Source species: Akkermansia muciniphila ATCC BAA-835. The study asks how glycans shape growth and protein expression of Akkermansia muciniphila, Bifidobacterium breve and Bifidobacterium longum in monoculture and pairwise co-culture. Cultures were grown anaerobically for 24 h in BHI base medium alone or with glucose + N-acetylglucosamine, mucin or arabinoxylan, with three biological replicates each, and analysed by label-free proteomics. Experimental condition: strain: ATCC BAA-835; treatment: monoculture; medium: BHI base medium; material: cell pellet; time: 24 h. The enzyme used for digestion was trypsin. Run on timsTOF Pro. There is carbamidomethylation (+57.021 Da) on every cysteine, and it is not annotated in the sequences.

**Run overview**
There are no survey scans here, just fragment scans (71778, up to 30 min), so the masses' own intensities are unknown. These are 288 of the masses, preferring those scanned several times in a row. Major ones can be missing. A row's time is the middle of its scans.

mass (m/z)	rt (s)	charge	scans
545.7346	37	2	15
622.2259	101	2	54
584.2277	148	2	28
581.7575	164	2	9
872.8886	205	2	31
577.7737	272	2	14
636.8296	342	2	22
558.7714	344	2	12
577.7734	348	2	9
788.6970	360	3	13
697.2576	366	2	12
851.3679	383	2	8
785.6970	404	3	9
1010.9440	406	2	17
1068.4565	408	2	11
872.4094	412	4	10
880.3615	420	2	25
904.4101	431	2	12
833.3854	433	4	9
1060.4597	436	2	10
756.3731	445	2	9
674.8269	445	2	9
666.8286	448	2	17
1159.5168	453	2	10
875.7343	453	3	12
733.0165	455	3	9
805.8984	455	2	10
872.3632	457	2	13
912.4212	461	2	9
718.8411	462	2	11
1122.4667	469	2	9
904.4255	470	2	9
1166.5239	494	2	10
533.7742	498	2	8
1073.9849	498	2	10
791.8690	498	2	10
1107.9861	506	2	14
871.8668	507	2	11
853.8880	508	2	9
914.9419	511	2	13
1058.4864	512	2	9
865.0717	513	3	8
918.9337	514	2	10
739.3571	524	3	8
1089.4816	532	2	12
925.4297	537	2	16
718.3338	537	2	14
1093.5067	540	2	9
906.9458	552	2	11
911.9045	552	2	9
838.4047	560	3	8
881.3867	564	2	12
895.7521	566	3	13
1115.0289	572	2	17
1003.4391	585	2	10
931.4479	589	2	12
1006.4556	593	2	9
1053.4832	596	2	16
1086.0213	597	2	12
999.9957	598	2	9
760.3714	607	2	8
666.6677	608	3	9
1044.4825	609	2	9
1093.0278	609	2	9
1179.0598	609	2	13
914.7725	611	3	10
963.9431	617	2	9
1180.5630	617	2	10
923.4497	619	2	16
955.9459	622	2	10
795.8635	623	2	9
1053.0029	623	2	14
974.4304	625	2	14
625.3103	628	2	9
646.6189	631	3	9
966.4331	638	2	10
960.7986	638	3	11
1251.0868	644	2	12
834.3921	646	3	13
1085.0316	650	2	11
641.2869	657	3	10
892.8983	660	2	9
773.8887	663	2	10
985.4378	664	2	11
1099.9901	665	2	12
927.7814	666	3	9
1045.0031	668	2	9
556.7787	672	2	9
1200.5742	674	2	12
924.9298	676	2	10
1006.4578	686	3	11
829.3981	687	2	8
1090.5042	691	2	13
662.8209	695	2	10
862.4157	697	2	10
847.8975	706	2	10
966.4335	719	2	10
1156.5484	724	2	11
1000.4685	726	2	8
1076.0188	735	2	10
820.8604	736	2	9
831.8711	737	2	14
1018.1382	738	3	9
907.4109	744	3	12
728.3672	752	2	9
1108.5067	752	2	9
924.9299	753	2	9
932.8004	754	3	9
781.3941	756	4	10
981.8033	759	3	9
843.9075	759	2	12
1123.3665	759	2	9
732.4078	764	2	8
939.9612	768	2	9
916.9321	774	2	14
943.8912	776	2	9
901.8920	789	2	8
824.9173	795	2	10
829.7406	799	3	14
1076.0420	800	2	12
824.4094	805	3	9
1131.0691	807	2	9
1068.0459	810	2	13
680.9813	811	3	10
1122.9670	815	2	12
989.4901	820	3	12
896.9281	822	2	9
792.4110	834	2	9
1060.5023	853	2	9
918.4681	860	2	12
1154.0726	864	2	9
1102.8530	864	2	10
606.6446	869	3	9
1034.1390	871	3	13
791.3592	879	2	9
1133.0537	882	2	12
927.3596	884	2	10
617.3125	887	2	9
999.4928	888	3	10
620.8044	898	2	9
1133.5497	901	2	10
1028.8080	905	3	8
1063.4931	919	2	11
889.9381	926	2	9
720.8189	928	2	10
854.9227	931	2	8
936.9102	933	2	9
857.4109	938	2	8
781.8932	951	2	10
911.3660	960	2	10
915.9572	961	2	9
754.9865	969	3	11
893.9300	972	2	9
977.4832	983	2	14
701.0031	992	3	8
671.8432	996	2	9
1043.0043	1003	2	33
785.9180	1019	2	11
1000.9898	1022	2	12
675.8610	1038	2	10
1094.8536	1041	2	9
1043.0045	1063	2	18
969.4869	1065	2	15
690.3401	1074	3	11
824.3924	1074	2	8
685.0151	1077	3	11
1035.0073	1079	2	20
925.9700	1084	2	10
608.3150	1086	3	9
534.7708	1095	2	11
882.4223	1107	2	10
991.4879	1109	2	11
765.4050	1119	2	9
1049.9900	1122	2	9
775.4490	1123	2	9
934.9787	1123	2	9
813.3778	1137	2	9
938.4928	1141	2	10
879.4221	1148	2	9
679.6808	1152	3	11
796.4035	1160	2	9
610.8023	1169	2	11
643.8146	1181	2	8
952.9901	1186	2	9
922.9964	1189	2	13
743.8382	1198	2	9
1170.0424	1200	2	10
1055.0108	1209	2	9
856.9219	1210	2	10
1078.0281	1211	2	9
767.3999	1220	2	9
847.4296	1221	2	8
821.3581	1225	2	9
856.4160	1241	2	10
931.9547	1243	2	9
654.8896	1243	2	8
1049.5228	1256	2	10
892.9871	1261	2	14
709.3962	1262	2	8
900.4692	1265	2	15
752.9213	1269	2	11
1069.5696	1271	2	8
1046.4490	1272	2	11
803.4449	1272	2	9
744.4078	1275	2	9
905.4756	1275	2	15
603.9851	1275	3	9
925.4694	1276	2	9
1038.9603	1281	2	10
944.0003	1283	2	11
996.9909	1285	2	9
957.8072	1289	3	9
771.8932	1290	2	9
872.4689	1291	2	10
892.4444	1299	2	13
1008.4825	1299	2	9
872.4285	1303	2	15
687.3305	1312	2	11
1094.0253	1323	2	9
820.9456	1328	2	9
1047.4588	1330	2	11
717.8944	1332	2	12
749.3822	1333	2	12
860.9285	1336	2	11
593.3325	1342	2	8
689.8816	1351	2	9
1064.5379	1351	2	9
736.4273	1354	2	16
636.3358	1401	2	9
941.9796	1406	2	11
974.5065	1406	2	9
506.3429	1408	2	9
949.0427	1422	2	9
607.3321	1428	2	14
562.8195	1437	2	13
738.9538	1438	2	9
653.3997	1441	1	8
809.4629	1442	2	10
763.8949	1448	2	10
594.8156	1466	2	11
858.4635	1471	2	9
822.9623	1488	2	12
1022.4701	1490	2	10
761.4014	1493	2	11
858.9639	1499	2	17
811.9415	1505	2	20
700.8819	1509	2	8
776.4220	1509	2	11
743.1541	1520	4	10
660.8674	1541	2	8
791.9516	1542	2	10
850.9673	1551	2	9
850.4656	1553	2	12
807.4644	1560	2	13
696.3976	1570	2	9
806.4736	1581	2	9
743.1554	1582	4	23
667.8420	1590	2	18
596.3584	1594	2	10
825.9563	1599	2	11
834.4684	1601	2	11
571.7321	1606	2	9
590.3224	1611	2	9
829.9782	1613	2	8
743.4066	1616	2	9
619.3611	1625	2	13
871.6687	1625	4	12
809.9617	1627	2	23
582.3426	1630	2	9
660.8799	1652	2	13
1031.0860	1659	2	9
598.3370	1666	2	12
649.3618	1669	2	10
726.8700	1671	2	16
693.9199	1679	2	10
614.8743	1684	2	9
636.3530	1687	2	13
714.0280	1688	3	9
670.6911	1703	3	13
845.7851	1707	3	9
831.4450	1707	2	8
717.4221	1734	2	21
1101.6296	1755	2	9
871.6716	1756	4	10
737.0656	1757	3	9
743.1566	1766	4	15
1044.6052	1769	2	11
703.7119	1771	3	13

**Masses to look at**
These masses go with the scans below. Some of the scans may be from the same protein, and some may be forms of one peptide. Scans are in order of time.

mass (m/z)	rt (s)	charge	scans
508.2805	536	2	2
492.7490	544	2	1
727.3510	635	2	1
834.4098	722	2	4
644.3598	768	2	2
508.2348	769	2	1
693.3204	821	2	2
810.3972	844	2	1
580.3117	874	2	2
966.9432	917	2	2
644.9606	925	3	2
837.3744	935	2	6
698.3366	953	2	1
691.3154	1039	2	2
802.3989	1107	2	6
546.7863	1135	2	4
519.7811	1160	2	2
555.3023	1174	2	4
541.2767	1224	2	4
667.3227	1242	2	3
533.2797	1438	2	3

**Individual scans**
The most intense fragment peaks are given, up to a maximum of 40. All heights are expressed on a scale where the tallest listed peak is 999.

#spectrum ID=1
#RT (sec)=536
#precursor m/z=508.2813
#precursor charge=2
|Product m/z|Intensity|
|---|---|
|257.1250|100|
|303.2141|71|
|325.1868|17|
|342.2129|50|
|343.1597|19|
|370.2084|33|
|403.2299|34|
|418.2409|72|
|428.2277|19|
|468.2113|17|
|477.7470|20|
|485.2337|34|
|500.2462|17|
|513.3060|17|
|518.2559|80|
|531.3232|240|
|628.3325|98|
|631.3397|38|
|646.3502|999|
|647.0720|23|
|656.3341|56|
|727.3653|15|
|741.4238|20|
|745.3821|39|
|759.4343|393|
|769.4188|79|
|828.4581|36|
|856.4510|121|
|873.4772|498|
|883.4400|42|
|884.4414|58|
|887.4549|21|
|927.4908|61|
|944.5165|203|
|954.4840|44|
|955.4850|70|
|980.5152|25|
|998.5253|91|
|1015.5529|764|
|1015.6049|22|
Peak identities:
  303.2141 y2
  418.2409 y3
  531.3232 y4
  646.3502 y5
  759.4343 y6
  873.4772 y7
  944.5165 y8
  257.1250 b3
  370.2084 b4
  485.2337 b5
  741.4238 y6-H2O
  856.4510 y7-NH3
  927.4908 y8-NH3
  468.2113 b5-NH3
  342.2129 a4
  1015.5529 precursor
  343.1597 internal NID
  500.2462 internal DLDR
Peptide matches:
#1 AANIDLDRK - 0.99
Protein: Large ribosomal subunit protein bL20 (rplT, B2ULJ1)

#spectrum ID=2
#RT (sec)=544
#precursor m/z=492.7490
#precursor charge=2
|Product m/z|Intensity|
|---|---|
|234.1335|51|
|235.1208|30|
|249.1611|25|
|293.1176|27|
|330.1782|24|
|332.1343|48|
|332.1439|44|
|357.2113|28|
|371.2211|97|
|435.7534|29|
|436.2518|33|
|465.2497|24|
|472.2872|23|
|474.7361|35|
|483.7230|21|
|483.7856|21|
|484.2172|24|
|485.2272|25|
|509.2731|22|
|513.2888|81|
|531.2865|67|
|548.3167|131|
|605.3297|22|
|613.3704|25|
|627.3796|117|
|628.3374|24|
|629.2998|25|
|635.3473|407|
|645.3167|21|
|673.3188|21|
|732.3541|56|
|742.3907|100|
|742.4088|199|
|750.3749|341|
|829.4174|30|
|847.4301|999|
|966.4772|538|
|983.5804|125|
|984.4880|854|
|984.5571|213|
Peak identities:
  548.3167 y4
  635.3473 y5
  750.3749 y6
  847.4301 y7
  235.1208 b2
  531.2865 y4-NH3
  829.4174 y7-H2O
  332.1343 b3-H2O
  629.2998 b6-H2O
  984.4880 precursor
  673.3188 internal PDSPLY
Peptide matches:
#1 HPDSPLYR - 0.99
Protein: Tetratricopeptide TPR_2 repeat protein (Amuc_0610, B2UPH0)

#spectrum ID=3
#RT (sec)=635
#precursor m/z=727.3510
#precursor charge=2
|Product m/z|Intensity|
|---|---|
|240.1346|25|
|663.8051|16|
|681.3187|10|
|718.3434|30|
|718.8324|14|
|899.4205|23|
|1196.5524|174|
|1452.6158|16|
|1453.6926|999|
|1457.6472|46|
Peak identities:
  681.3187 y5
  899.4205 y7
  1196.5524 y10
  240.1346 b2-H2O
  718.3434 precursor-H2O^2
  718.8324 precursor-NH3^2
  1453.6926 precursor
Peptide matches:
#1 KEPAEAFDQYQK - 0.90
Protein: Tetratricopeptide TPR_2 repeat protein (Amuc_0610, B2UPH0)

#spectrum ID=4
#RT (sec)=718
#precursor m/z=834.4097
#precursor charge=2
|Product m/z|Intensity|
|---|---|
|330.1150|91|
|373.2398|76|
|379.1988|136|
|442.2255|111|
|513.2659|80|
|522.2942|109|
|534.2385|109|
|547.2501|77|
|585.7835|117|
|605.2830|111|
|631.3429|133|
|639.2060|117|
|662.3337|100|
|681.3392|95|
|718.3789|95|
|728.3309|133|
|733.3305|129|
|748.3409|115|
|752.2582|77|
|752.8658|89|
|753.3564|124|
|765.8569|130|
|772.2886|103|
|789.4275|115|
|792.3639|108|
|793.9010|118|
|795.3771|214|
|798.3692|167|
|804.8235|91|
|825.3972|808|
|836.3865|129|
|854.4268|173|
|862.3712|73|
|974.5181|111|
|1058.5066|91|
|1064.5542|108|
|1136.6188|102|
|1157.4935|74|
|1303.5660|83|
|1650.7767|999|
Peak identities:
  631.3429 y6
  718.3789 y7
  789.4275 y8
  1064.5542 y11
  733.3305 b6-H2O
  862.3712 b8-NH3
  681.3392 b14-H2O^2
  825.3972 precursor-H2O^2
Peptide matches:
#1 QKEM(+15.99)AFGAASGALTNR - 0.90
Protein: Tetratricopeptide TPR_2 repeat protein (Amuc_0610, B2UPH0)

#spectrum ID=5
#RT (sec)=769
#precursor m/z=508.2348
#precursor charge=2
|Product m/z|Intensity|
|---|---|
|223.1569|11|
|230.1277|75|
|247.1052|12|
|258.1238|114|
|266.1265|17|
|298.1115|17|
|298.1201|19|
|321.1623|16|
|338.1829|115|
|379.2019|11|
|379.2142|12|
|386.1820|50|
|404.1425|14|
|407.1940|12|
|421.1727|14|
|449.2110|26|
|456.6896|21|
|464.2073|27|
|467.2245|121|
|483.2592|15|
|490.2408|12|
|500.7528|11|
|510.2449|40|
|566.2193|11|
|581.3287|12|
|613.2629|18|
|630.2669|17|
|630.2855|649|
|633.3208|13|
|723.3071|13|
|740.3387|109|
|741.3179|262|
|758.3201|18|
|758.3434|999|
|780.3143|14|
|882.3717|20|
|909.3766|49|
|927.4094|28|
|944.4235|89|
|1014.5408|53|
Peak identities:
  338.1829 y2
  467.2245 y3
  630.2855 y4
  758.3434 y5
  944.4235 y6
  258.1238 b2
  386.1820 b3
  449.2110 y3-H2O
  613.2629 y4-NH3
  740.3387 y5-H2O
  741.3179 y5-NH3
  927.4094 y6-NH3
  464.2073 y6-NH3^2
  230.1277 a2
  421.1727 internal QYE
Peptide matches:
#1 AWQYEYR - 0.99
Protein: Large ribosomal subunit protein bL20 (rplT, B2ULJ1)

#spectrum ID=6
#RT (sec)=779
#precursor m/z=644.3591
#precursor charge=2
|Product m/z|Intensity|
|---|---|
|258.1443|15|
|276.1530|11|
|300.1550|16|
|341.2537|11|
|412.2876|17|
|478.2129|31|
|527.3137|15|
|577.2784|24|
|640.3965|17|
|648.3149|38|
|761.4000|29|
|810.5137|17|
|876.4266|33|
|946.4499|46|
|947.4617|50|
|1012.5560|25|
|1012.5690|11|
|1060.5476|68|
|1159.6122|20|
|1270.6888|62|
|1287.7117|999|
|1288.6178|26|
Peak identities:
  276.1530 y2
  478.2129 y4
  577.2784 y5
  648.3149 y6
  761.4000 y7
  876.4266 y8
  947.4617 y9
  1060.5476 y10
  1159.6122 y11
  341.2537 b3
  412.2876 b4
  527.3137 b5
  640.3965 b6
  810.5137 b8
  1012.5690 b10
  258.1443 y2-H2O
  1287.7117 precursor
  300.1550 internal LAD
Peptide matches:
#1 KVLADLAVSDEK - 0.99
Protein: Large ribosomal subunit protein bL20 (rplT, B2ULJ1)

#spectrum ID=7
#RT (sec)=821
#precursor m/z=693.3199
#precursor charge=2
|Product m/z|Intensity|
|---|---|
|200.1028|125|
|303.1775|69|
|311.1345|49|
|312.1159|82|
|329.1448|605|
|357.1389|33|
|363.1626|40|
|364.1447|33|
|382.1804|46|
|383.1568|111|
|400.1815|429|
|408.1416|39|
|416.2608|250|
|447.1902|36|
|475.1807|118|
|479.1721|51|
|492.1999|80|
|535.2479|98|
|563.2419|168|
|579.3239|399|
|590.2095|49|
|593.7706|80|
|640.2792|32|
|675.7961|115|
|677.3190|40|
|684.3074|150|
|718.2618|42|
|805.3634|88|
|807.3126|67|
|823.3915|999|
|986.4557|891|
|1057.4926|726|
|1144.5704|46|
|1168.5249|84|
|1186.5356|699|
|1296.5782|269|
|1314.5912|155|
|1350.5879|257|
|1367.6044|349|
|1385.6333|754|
Peak identities:
  303.1775 y2
  416.2608 y3
  579.3239 y4
  823.3915 y6
  986.4557 y7
  1057.4926 y8
  1186.5356 y9
  593.7706 y9^2
  1314.5912 y10
  200.1028 b2
  329.1448 b3
  400.1815 b4
  563.2419 b5
  807.3126 b7
  677.3190 y5-NH3
  1168.5249 y9-H2O
  1296.5782 y10-H2O
  311.1345 b3-H2O
  312.1159 b3-NH3
  383.1568 b4-NH3
  535.2479 a5
  684.3074 precursor-H2O^2
  1385.6333 precursor
  408.1416 internal YED
Peptide matches:
#1 AQEAYEDYLQR - 0.99
Protein: Tetratricopeptide TPR_2 repeat protein (Amuc_0610, B2UPH0)

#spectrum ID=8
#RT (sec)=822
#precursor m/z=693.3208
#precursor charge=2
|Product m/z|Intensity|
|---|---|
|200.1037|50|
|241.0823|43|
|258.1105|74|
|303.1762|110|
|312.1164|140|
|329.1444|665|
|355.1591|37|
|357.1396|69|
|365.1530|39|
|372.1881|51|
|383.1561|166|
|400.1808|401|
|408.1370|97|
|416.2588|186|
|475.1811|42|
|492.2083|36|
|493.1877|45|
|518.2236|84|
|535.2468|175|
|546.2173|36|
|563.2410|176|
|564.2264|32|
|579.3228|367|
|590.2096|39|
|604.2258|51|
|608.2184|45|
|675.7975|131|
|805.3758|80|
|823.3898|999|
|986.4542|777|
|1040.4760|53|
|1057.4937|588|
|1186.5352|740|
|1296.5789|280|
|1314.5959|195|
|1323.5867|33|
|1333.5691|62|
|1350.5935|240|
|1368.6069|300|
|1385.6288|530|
The same precursor as scan 7 and at about the same time. Shared peaks include scan 7's y2, y3, y4, y6, y7, y8, y9 and y10.
Peak identities:
  303.1762 y2
  416.2588 y3
  579.3228 y4
  823.3898 y6
  986.4542 y7
  1057.4937 y8
  1186.5352 y9
  1314.5959 y10
  200.1037 b2
  329.1444 b3
  400.1808 b4
  563.2410 b5
  805.3758 y6-H2O
  1040.4760 y8-NH3
  1296.5789 y10-H2O
  312.1164 b3-NH3
  383.1561 b4-NH3
  546.2173 b5-NH3
  372.1881 a4
  535.2468 a5
  1385.6288 precursor
  408.1370 internal YED
  492.2083 internal QEAY
  493.1877 internal EAYE
Peptide matches:
#1 AQEAYEDYLQR - 0.99
Protein: Tetratricopeptide TPR_2 repeat protein (Amuc_0610, B2UPH0)

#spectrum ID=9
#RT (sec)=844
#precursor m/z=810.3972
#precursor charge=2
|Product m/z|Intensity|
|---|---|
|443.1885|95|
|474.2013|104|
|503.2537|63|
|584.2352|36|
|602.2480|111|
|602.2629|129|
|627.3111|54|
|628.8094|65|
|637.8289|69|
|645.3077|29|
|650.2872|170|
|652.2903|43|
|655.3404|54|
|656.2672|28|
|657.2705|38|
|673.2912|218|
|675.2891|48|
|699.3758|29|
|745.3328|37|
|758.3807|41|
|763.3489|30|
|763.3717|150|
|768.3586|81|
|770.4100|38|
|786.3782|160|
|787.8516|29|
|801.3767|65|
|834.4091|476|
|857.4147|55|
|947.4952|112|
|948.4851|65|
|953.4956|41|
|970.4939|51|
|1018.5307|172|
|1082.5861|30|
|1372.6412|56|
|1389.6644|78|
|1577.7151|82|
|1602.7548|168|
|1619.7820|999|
Peak identities:
  503.2537 y4
  650.2872 y5
  763.3717 y6
  834.4091 y7
  947.4952 y8
  1018.5307 y9
  637.8289 y11^2
  1389.6644 y12
  474.2013 b4
  602.2629 b5
  673.2912 b6
  786.3782 b7
  857.4147 b8
  970.4939 b9
  699.3758 y6-CH4SO
  770.4100 y7-CH4SO
  1082.5861 y10-CH4SO
  628.8094 y11-H2O^2
  1372.6412 y12-NH3
  656.2672 b6-NH3
  768.3586 b7-H2O
  758.3807 a7
  801.3767 precursor-H2O^2
  1619.7820 precursor
  443.1885 internal DQQA
Peptide matches:
#1 MVDQQAIALM(+15.99)QEAR - 0.99
Protein: Tetratricopeptide TPR_2 repeat protein (Amuc_0610, B2UPH0)

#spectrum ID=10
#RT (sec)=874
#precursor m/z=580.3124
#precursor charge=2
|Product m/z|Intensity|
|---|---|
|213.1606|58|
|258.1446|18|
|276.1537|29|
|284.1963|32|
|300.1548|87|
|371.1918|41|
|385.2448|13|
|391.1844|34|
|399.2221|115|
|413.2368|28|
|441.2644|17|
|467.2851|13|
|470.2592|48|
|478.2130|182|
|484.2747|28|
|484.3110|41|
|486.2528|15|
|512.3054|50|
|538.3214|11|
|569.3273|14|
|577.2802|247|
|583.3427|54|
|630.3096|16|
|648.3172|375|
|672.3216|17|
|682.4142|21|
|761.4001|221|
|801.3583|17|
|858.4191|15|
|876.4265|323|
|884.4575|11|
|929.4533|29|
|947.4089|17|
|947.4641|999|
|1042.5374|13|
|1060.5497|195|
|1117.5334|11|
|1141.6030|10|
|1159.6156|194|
Compared with scan 6, the neutral mass is about 128.09 Da lighter. The peaks in common include that scan's y2, y4, y5, y6, y7, y8, y9 and y10. Moved by the same mass: that scan's b3 to 213.1606 (b2 here), b4 to 284.1963 (b3 here), b5 to 399.2221 (b4 here), b6 to 512.3054 (b5 here), b8 to 682.4142 (b7 here).
Peak identities:
  276.1537 y2
  391.1844 y3
  478.2130 y4
  577.2802 y5
  648.3172 y6
  761.4001 y7
  876.4265 y8
  947.4641 y9
  1060.5497 y10
  213.1606 b2
  284.1963 b3
  399.2221 b4
  512.3054 b5
  583.3427 b6
  682.4142 b7
  258.1446 y2-H2O
  630.3096 y6-H2O
  858.4191 y8-H2O
  929.4533 y9-H2O
  1042.5374 y10-H2O
  484.3110 a5
  1159.6156 precursor
  300.1548 internal LAD
  371.1918 internal ADLA
  413.2368 internal LADL
Peptide matches:
#1 VLADLAVSDEK - 0.99
Protein: Large ribosomal subunit protein bL20 (rplT, B2ULJ1)

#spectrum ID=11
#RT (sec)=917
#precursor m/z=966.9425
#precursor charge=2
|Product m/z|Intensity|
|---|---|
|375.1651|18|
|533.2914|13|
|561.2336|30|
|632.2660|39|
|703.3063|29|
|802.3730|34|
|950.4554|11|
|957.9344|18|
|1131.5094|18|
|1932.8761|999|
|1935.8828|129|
Peak identities:
  533.2914 y5
  1131.5094 y9
  375.1651 b3
  561.2336 b5
  632.2660 b6
  703.3063 b7
  802.3730 b8
  957.9344 precursor-H2O^2
  1932.8761 precursor
Peptide matches:
#1 MKDADAAVFCYQEVASK - 0.90
Protein: Tetratricopeptide TPR_2 repeat protein (Amuc_0610, B2UPH0)

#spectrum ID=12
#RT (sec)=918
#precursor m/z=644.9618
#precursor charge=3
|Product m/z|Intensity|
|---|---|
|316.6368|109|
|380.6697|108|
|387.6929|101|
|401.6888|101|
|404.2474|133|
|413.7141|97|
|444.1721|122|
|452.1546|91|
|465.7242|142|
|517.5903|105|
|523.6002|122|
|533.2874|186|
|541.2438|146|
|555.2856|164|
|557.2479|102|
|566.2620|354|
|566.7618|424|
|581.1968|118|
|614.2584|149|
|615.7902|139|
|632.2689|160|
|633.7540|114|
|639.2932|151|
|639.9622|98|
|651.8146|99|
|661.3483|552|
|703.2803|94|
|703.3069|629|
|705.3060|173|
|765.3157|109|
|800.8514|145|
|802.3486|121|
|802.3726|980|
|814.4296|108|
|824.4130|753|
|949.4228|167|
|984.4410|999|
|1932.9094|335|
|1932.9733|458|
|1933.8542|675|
Same neutral mass as scan 11, in a different charge state and at about the same time. Recurring here: that scan's b6, b7, b8 and y5.
Peak identities:
  404.2474 y4
  533.2874 y5
  661.3483 y6
  824.4130 y7
  984.4410 y8
  566.2620 y9^2
  615.7902 y10^2
  632.2689 b6
  316.6368 b6^2
  703.3069 b7
  802.3726 b8
  401.6888 b8^2
  765.3157 b13^2
  557.2479 y9-H2O^2
  614.2584 b6-H2O
  639.2932 precursor-NH3^3
  452.1546 internal CYQ
  581.1968 internal CYQE
  566.7618 y9^2+i
Peptide matches:
#1 MKDADAAVFCYQEVASK - 0.99
Protein: Tetratricopeptide TPR_2 repeat protein (Amuc_0610, B2UPH0)

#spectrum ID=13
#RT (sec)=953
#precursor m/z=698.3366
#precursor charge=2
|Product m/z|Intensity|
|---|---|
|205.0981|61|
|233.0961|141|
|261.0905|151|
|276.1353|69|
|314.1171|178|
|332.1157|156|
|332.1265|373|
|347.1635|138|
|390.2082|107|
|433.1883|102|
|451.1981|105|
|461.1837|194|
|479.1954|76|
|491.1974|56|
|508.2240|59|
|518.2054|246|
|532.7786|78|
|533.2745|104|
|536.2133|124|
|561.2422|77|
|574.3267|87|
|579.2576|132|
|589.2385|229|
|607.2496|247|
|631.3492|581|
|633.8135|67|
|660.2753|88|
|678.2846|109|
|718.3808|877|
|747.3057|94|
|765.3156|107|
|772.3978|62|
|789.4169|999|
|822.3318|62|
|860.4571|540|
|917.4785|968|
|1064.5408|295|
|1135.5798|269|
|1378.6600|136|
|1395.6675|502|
Against scan 4, this peptide measures about 272.15 Da lighter. The peaks in common include scan 4's y6, y7, y8 and y11.
Peak identities:
  390.2082 y3
  574.3267 y5
  631.3492 y6
  718.3808 y7
  789.4169 y8
  860.4571 y9
  917.4785 y10
  1064.5408 y11
  532.7786 y11^2
  1135.5798 y12
  633.8135 y13^2
  261.0905 b2
  332.1265 b3
  479.1954 b4
  536.2133 b5
  607.2496 b6
  678.2846 b7
  765.3156 b8
  822.3318 b9
  772.3978 y8-NH3
  314.1171 b3-H2O
  461.1837 b4-H2O
  518.2054 b5-H2O
  589.2385 b6-H2O
  660.2753 b7-H2O
  747.3057 b8-H2O
  233.0961 a2
  451.1981 a4
  508.2240 a5
  579.2576 a6
  1395.6675 precursor
  205.0981 internal FG
  276.1353 internal AFG
Peptide matches:
#1 EMAFGAASGALTNR - 0.99
Protein: Tetratricopeptide TPR_2 repeat protein (Amuc_0610, B2UPH0)

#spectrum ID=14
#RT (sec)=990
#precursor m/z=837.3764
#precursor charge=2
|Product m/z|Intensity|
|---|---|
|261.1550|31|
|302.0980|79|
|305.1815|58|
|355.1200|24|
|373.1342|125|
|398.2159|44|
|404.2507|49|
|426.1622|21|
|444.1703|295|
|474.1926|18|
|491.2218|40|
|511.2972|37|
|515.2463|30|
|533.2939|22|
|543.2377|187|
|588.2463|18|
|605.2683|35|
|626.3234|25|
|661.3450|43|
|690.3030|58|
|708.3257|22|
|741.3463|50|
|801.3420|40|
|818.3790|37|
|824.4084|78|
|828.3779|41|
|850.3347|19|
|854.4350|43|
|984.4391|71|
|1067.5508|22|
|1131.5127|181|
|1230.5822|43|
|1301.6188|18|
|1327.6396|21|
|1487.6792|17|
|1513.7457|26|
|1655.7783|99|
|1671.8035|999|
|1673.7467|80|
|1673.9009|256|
Relative to scan 12, this peptide measures about 259.13 Da lighter. The peaks in common include scan 12's y4, y5, y6, y7 and y8. Moved by the same mass: that scan's b6 to 373.1342 (b4 here), b7 to 444.1703 (b5 here), b8 to 543.2377 (b6 here).
Peak identities:
  305.1815 y3
  404.2507 y4
  533.2939 y5
  661.3450 y6
  824.4084 y7
  984.4391 y8
  1131.5127 y9
  1230.5822 y10
  1301.6188 y11
  1487.6792 y13
  302.0980 b3
  373.1342 b4
  444.1703 b5
  543.2377 b6
  690.3030 b7
  850.3347 b8
  355.1200 b4-H2O
  426.1622 b5-H2O
  515.2463 a6
  828.3779 precursor-H2O^2
  1673.7467 precursor
Peptide matches:
#1 DADAAVFCYQEVASK - 0.99
Protein: Tetratricopeptide TPR_2 repeat protein (Amuc_0610, B2UPH0)
Further peaks fit a co-eluting peptide: TGANFNNVLDDIHNK, charge 2, m/z 836.41; its peaks: y2 261.1550, y3 398.2159, b5 491.2218, y4 511.2972, b6 605.2683, y5 626.3234, y6 741.3463, b8 818.3790, y7 854.4350, y9 1067.5508

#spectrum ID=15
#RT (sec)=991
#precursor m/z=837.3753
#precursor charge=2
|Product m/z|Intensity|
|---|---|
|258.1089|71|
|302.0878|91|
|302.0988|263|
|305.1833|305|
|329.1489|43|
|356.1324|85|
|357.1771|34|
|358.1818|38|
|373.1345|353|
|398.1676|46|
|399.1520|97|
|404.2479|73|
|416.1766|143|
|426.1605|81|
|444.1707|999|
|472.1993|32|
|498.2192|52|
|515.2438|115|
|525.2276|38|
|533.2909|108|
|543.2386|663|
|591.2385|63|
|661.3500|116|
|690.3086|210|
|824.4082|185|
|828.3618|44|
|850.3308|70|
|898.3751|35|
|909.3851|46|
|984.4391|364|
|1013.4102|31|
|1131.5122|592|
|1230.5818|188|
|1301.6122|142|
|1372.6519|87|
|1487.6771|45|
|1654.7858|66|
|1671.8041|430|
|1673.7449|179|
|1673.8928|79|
The same precursor as scan 14 and at about the same time. The peaks in common include scan 14's y5, y6, y7, y8, y9, y10, y11 and y13.
Peak identities:
  305.1833 y3
  404.2479 y4
  533.2909 y5
  661.3500 y6
  824.4082 y7
  984.4391 y8
  1131.5122 y9
  1230.5818 y10
  1301.6122 y11
  1372.6519 y12
  1487.6771 y13
  302.0988 b3
  373.1345 b4
  444.1707 b5
  543.2386 b6
  690.3086 b7
  850.3308 b8
  1013.4102 b9
  426.1605 b5-H2O
  525.2276 b6-H2O
  416.1766 a5
  515.2438 a6
  828.3618 precursor-H2O^2
  1673.7449 precursor
  258.1089 internal QE
  357.1771 internal QEV
Peptide matches:
#1 DADAAVFCYQEVASK - 0.99
Protein: Tetratricopeptide TPR_2 repeat protein (Amuc_0610, B2UPH0)

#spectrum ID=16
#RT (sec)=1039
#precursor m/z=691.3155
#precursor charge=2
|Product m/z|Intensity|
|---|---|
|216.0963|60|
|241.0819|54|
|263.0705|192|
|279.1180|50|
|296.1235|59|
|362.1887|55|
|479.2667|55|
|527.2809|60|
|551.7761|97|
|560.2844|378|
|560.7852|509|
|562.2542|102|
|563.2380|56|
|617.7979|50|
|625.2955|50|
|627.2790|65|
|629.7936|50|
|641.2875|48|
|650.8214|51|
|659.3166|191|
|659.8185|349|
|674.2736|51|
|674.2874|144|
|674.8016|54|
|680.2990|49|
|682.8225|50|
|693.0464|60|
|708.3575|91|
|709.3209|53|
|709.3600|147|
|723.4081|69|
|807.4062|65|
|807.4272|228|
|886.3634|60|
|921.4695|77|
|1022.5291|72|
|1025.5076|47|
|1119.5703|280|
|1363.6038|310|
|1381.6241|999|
Peak identities:
  708.3575 y5
  807.4272 y6
  921.4695 y7
  1119.5703 y9
  560.2844 y9^2
  617.7979 y10^2
  263.0705 b2
  674.2874 b6
  551.7761 y9-NH3^2
  296.1235 b3-CH4SO
  886.3634 b8-H2O
  659.3166 precursor-CH4SO^2
  1381.6241 precursor
  562.2542 internal TEW(+31.99)L
  560.7852 y9^2+i
Peptide matches:
#1 M(+15.99)DPTNVTEW(+31.99)LK - 0.85
Protein: Tetratricopeptide TPR_2 repeat protein (Amuc_0610, B2UPH0)

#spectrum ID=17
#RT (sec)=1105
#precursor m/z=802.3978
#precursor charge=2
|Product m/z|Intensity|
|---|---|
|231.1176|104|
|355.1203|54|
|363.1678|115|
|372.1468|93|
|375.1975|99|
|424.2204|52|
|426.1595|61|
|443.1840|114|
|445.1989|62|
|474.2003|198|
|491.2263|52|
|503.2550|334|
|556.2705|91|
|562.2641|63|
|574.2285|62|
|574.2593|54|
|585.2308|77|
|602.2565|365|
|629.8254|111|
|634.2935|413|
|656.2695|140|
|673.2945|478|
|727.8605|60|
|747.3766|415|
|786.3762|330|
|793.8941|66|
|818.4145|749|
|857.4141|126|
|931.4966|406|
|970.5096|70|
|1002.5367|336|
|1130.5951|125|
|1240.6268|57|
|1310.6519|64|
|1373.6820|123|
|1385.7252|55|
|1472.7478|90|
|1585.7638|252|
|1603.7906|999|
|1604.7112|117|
Against scan 9, this peptide measures about 16.00 Da lighter. Shared peaks include that scan's b4, b5, b6, b7, b8, b9 and y4. Shifted by that mass: that scan's y5 to 634.2935, y6 to 747.3766, y7 to 818.4145, y8 to 931.4966, y9 to 1002.5367.
Peak identities:
  375.1975 y3
  503.2550 y4
  634.2935 y5
  747.3766 y6
  818.4145 y7
  931.4966 y8
  1002.5367 y9
  1130.5951 y10
  629.8254 y11^2
  1373.6820 y12
  1472.7478 y13
  231.1176 b2
  474.2003 b4
  602.2565 b5
  673.2945 b6
  786.3762 b7
  857.4141 b8
  970.5096 b9
  585.2308 b5-NH3
  656.2695 b6-NH3
  574.2593 a5
  1603.7906 precursor
  372.1468 internal DQQ
  443.1840 internal DQQA
Peptide matches:
#1 MVDQQAIALMQEAR - 0.99
Protein: Tetratricopeptide TPR_2 repeat protein (Amuc_0610, B2UPH0)

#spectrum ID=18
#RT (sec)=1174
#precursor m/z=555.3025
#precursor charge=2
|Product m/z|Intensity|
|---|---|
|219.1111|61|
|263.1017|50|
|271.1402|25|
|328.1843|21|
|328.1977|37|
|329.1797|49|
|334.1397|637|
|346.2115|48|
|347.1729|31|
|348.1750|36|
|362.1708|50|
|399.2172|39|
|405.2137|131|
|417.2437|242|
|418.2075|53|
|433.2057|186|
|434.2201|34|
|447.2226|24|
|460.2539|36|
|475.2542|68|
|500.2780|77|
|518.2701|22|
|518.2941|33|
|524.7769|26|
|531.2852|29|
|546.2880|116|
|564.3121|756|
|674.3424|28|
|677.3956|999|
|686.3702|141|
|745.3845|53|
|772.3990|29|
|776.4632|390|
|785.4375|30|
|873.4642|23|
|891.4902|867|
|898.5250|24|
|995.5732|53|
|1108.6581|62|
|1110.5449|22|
Peak identities:
  417.2437 y4
  564.3121 y5
  677.3956 y6
  776.4632 y7
  891.4902 y8
  219.1111 b2
  334.1397 b3
  433.2057 b4
  546.2880 b5
  328.1977 y3-H2O
  329.1797 y3-NH3
  405.2137 a4
  518.2941 a5
  263.1017 internal FD
  271.1402 internal AQA
  328.1843 internal DVI
  347.1729 internal FAQ
  362.1708 internal FDV
  418.2075 internal FAQA
  460.2539 internal IFAQ
  475.2542 internal FDVI
Peptide matches:
#1 AFDVIFAQAK - 0.99
Protein: Large ribosomal subunit protein bL20 (rplT, B2ULJ1)
Further peaks fit a co-eluting peptide: LPLVPLAEEK, charge 2, m/z 554.83; its peaks: y6 686.3702, y7 785.4375, y8 898.5250, y9 995.5732

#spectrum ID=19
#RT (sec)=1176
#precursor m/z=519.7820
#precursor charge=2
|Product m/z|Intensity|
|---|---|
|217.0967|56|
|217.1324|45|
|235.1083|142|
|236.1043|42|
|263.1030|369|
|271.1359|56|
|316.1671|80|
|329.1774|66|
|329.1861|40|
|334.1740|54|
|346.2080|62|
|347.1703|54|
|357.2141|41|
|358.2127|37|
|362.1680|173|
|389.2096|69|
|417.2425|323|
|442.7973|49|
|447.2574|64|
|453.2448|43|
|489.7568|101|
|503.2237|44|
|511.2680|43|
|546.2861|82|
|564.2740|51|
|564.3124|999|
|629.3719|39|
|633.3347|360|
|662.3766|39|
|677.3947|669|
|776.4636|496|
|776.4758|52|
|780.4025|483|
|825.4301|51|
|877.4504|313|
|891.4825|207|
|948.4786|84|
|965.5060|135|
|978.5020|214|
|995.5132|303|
Against scan 18, this peptide measures about 71.04 Da lighter. Shared peaks include scan 18's y4, y5, y6, y7 and y8. Moved by the same mass: scan 18's b3 to 263.1030 (b2 here), b4 to 362.1680 (b3 here).
Peak identities:
  346.2080 y3
  417.2425 y4
  564.3124 y5
  677.3947 y6
  776.4636 y7
  891.4825 y8
  263.1030 b2
  362.1680 b3
  329.1861 y3-NH3
  235.1083 a2
  334.1740 a3
  511.2680 precursor-NH3^2
  347.1703 internal FAQ
Peptide matches:
#1 FDVIFAQAK - 0.99
Protein: Large ribosomal subunit protein bL20 (rplT, B2ULJ1)

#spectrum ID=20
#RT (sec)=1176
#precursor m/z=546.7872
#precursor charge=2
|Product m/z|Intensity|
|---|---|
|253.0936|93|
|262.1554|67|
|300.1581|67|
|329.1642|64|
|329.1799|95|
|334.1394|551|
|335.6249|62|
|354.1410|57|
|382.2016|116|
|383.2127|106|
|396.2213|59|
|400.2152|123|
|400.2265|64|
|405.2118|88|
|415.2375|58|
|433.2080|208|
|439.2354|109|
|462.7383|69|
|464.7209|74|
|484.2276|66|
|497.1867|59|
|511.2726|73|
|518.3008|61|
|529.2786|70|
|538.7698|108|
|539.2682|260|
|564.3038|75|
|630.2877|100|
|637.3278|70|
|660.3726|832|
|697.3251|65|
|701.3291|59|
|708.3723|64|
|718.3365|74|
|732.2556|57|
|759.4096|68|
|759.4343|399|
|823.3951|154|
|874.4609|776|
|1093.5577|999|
Compared with scan 18, the neutral mass is about 17.03 Da lighter. Shared peaks include scan 18's b3 and b4. Moved by the same mass: scan 18's y4 to 400.2152, y6 to 660.3726, y7 to 759.4343, y8 to 874.4609.
Peak identities:
  329.1799 y3
  400.2152 y4
  660.3726 y6
  759.4343 y7
  874.4609 y8
  511.2726 y9^2
  334.1394 b3
  433.2080 b4
  405.2118 a4
Peptide matches:
#1 AFDVIFAQ(-17.03)AK - 0.70
Protein: Large ribosomal subunit protein bL20 (rplT, B2ULJ1), if the peptide is right

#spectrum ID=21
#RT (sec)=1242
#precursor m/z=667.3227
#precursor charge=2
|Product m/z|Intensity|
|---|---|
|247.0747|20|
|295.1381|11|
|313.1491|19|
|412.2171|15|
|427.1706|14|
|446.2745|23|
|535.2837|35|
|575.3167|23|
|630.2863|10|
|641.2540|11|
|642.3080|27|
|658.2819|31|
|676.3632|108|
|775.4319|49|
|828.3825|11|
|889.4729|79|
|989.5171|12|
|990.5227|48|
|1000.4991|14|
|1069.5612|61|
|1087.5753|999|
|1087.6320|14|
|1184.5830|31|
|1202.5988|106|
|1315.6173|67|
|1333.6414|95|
Peak identities:
  446.2745 y3
  575.3167 y4
  676.3632 y5
  775.4319 y6
  889.4729 y7
  990.5227 y8
  1087.5753 y9
  1202.5988 y10
  247.0747 b2
  658.2819 b6
  1069.5612 y9-H2O
  535.2837 y9-H2O^2
  1184.5830 y10-H2O
  641.2540 b6-NH3
  630.2863 a6
  1333.6414 precursor
  295.1381 internal PTN-H2O
  313.1491 internal PTN
  412.2171 internal PTNV
  642.3080 internal PTNVTE
Peptide matches:
#1 MDPTNVTEWLK - 0.99
Protein: Tetratricopeptide TPR_2 repeat protein (Amuc_0610, B2UPH0)

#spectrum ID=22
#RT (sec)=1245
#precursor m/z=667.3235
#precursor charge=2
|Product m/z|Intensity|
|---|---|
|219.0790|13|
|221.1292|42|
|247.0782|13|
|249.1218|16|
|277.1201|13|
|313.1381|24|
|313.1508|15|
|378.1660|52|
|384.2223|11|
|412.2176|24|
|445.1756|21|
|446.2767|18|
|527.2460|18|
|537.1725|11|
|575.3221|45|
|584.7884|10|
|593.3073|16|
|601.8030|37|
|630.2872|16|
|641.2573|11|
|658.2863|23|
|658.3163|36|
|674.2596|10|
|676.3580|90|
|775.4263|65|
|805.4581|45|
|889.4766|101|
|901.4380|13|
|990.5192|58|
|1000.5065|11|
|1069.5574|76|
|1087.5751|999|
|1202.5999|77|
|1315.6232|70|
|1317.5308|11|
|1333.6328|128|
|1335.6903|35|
The same precursor as scan 21 and at about the same time. Shared peaks include scan 21's y3, y4, y5, y6, y7, y8, y9 and y10.
Peak identities:
  446.2767 y3
  575.3221 y4
  676.3580 y5
  775.4263 y6
  889.4766 y7
  990.5192 y8
  1087.5751 y9
  1202.5999 y10
  601.8030 y10^2
  247.0782 b2
  445.1756 b4
  658.2863 b6
  1069.5574 y9-H2O
  641.2573 b6-NH3
  219.0790 a2
  630.2872 a6
  658.3163 precursor-H2O^2
  313.1508 internal PTN
  412.2176 internal PTNV
Peptide matches:
#1 MDPTNVTEWLK - 0.99
Protein: Tetratricopeptide TPR_2 repeat protein (Amuc_0610, B2UPH0)

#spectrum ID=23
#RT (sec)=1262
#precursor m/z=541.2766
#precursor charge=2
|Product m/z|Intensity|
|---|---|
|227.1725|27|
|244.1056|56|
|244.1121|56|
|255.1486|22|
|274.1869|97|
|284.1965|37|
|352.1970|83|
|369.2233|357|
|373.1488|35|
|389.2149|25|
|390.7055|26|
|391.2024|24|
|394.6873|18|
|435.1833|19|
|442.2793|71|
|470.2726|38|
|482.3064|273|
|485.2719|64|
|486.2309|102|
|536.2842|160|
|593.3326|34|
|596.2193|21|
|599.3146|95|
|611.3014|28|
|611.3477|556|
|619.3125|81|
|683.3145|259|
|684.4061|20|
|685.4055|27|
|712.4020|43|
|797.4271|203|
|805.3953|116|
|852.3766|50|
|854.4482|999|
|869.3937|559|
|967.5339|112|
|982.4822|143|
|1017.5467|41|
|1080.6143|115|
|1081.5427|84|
Peak identities:
  274.1869 y2
  389.2149 y3
  536.2842 y4
  683.3145 y5
  869.3937 y6
  982.4822 y7
  805.3953 y6-CH4SO
  852.3766 y6-NH3
  1081.5427 precursor
  596.2193 internal WM(+15.99)FD
Peptide matches:
#1 VLWM(+15.99)FDVR - 0.99
Protein: Tetratricopeptide TPR_2 repeat protein (Amuc_0610, B2UPH0)
Further peaks fit a co-eluting peptide: LLGWELPPR, charge 2, m/z 540.81; its peaks: b3 284.1965, y3 369.2233, b4 470.2726, y4 482.3064, b5 599.3146, y5 611.3477, b6 712.4020, y6 797.4271, y7 854.4482, y8 967.5339

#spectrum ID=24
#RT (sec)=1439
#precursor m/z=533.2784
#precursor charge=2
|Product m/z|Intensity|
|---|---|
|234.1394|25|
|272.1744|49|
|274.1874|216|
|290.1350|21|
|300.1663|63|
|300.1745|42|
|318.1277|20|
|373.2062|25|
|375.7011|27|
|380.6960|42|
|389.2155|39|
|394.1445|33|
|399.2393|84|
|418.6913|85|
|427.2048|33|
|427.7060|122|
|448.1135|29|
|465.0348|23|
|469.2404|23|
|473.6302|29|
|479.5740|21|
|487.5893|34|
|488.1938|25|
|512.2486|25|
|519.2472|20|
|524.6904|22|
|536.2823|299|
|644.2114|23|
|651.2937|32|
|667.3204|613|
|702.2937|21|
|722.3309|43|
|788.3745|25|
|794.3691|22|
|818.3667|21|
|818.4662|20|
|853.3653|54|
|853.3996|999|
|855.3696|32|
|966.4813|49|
Compared with scan 23, this peptide measures about 16.00 Da lighter. Shared peaks include scan 23's y2, y3 and y4. Moved by the same mass: scan 23's y5 to 667.3204, y6 to 853.3996, y7 to 966.4813.
Peak identities:
  274.1874 y2
  389.2155 y3
  536.2823 y4
  667.3204 y5
  853.3996 y6
  427.2048 y6^2
  966.4813 y7
  399.2393 b3
  418.6913 y6-NH3^2
  318.1277 internal WM
  394.1445 internal MFD
Peptide matches:
#1 VLWMFDVR - 0.99
Protein: Tetratricopeptide TPR_2 repeat protein (Amuc_0610, B2UPH0)

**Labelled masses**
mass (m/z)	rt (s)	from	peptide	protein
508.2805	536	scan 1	AANIDLDRK	rplT
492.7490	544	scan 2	HPDSPLYR	Tetratricopeptide TPR_2 repeat protein (B2UPH0)
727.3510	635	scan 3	KEPAEAFDQYQK	Tetratricopeptide TPR_2 repeat protein (B2UPH0)
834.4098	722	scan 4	QKEM(+15.99)AFGAASGALTNR	Tetratricopeptide TPR_2 repeat protein (B2UPH0)
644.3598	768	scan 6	KVLADLAVSDEK	rplT
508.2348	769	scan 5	AWQYEYR	rplT
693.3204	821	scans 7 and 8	AQEAYEDYLQR	Tetratricopeptide TPR_2 repeat protein (B2UPH0)
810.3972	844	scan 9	MVDQQAIALM(+15.99)QEAR	Tetratricopeptide TPR_2 repeat protein (B2UPH0)
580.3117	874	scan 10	VLADLAVSDEK	rplT
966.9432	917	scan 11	MKDADAAVFCYQEVASK	Tetratricopeptide TPR_2 repeat protein (B2UPH0)
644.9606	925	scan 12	MKDADAAVFCYQEVASK	Tetratricopeptide TPR_2 repeat protein (B2UPH0)
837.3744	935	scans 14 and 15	DADAAVFCYQEVASK	Tetratricopeptide TPR_2 repeat protein (B2UPH0)
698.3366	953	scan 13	EMAFGAASGALTNR	Tetratricopeptide TPR_2 repeat protein (B2UPH0)
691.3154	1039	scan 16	M(+15.99)DPTNVTEW(+31.99)LK	Tetratricopeptide TPR_2 repeat protein (B2UPH0)
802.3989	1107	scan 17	MVDQQAIALMQEAR	Tetratricopeptide TPR_2 repeat protein (B2UPH0)
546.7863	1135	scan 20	AFDVIFAQ(-17.03)AK (uncertain)	rplT, if the peptide is right
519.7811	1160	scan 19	FDVIFAQAK	rplT
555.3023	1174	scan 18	AFDVIFAQAK	rplT
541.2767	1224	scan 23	VLWM(+15.99)FDVR	Tetratricopeptide TPR_2 repeat protein (B2UPH0)
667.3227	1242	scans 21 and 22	MDPTNVTEWLK	Tetratricopeptide TPR_2 repeat protein (B2UPH0)
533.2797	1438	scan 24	VLWMFDVR	Tetratricopeptide TPR_2 repeat protein (B2UPH0)

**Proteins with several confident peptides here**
- Scans 1, 5, 6, 10, 18 and 19: 6 peptides of Large ribosomal subunit protein bL20 (rplT, B2ULJ1). These scans cover residues 42-48 and 85-114 of its 127 residues. Scan 20 may belong here too.
- Scans 2, 3, 4, 7, 8, 9, 11, 12, 13, 14, 15, 16, 17, 21, 22, 23 and 24: 10 peptides of Tetratricopeptide TPR_2 repeat protein (Amuc_0610, B2UPH0). These scans cover residues 35-48, 91-102, 107-114, 120-154, 231-241 and 277-293 of its 316 residues.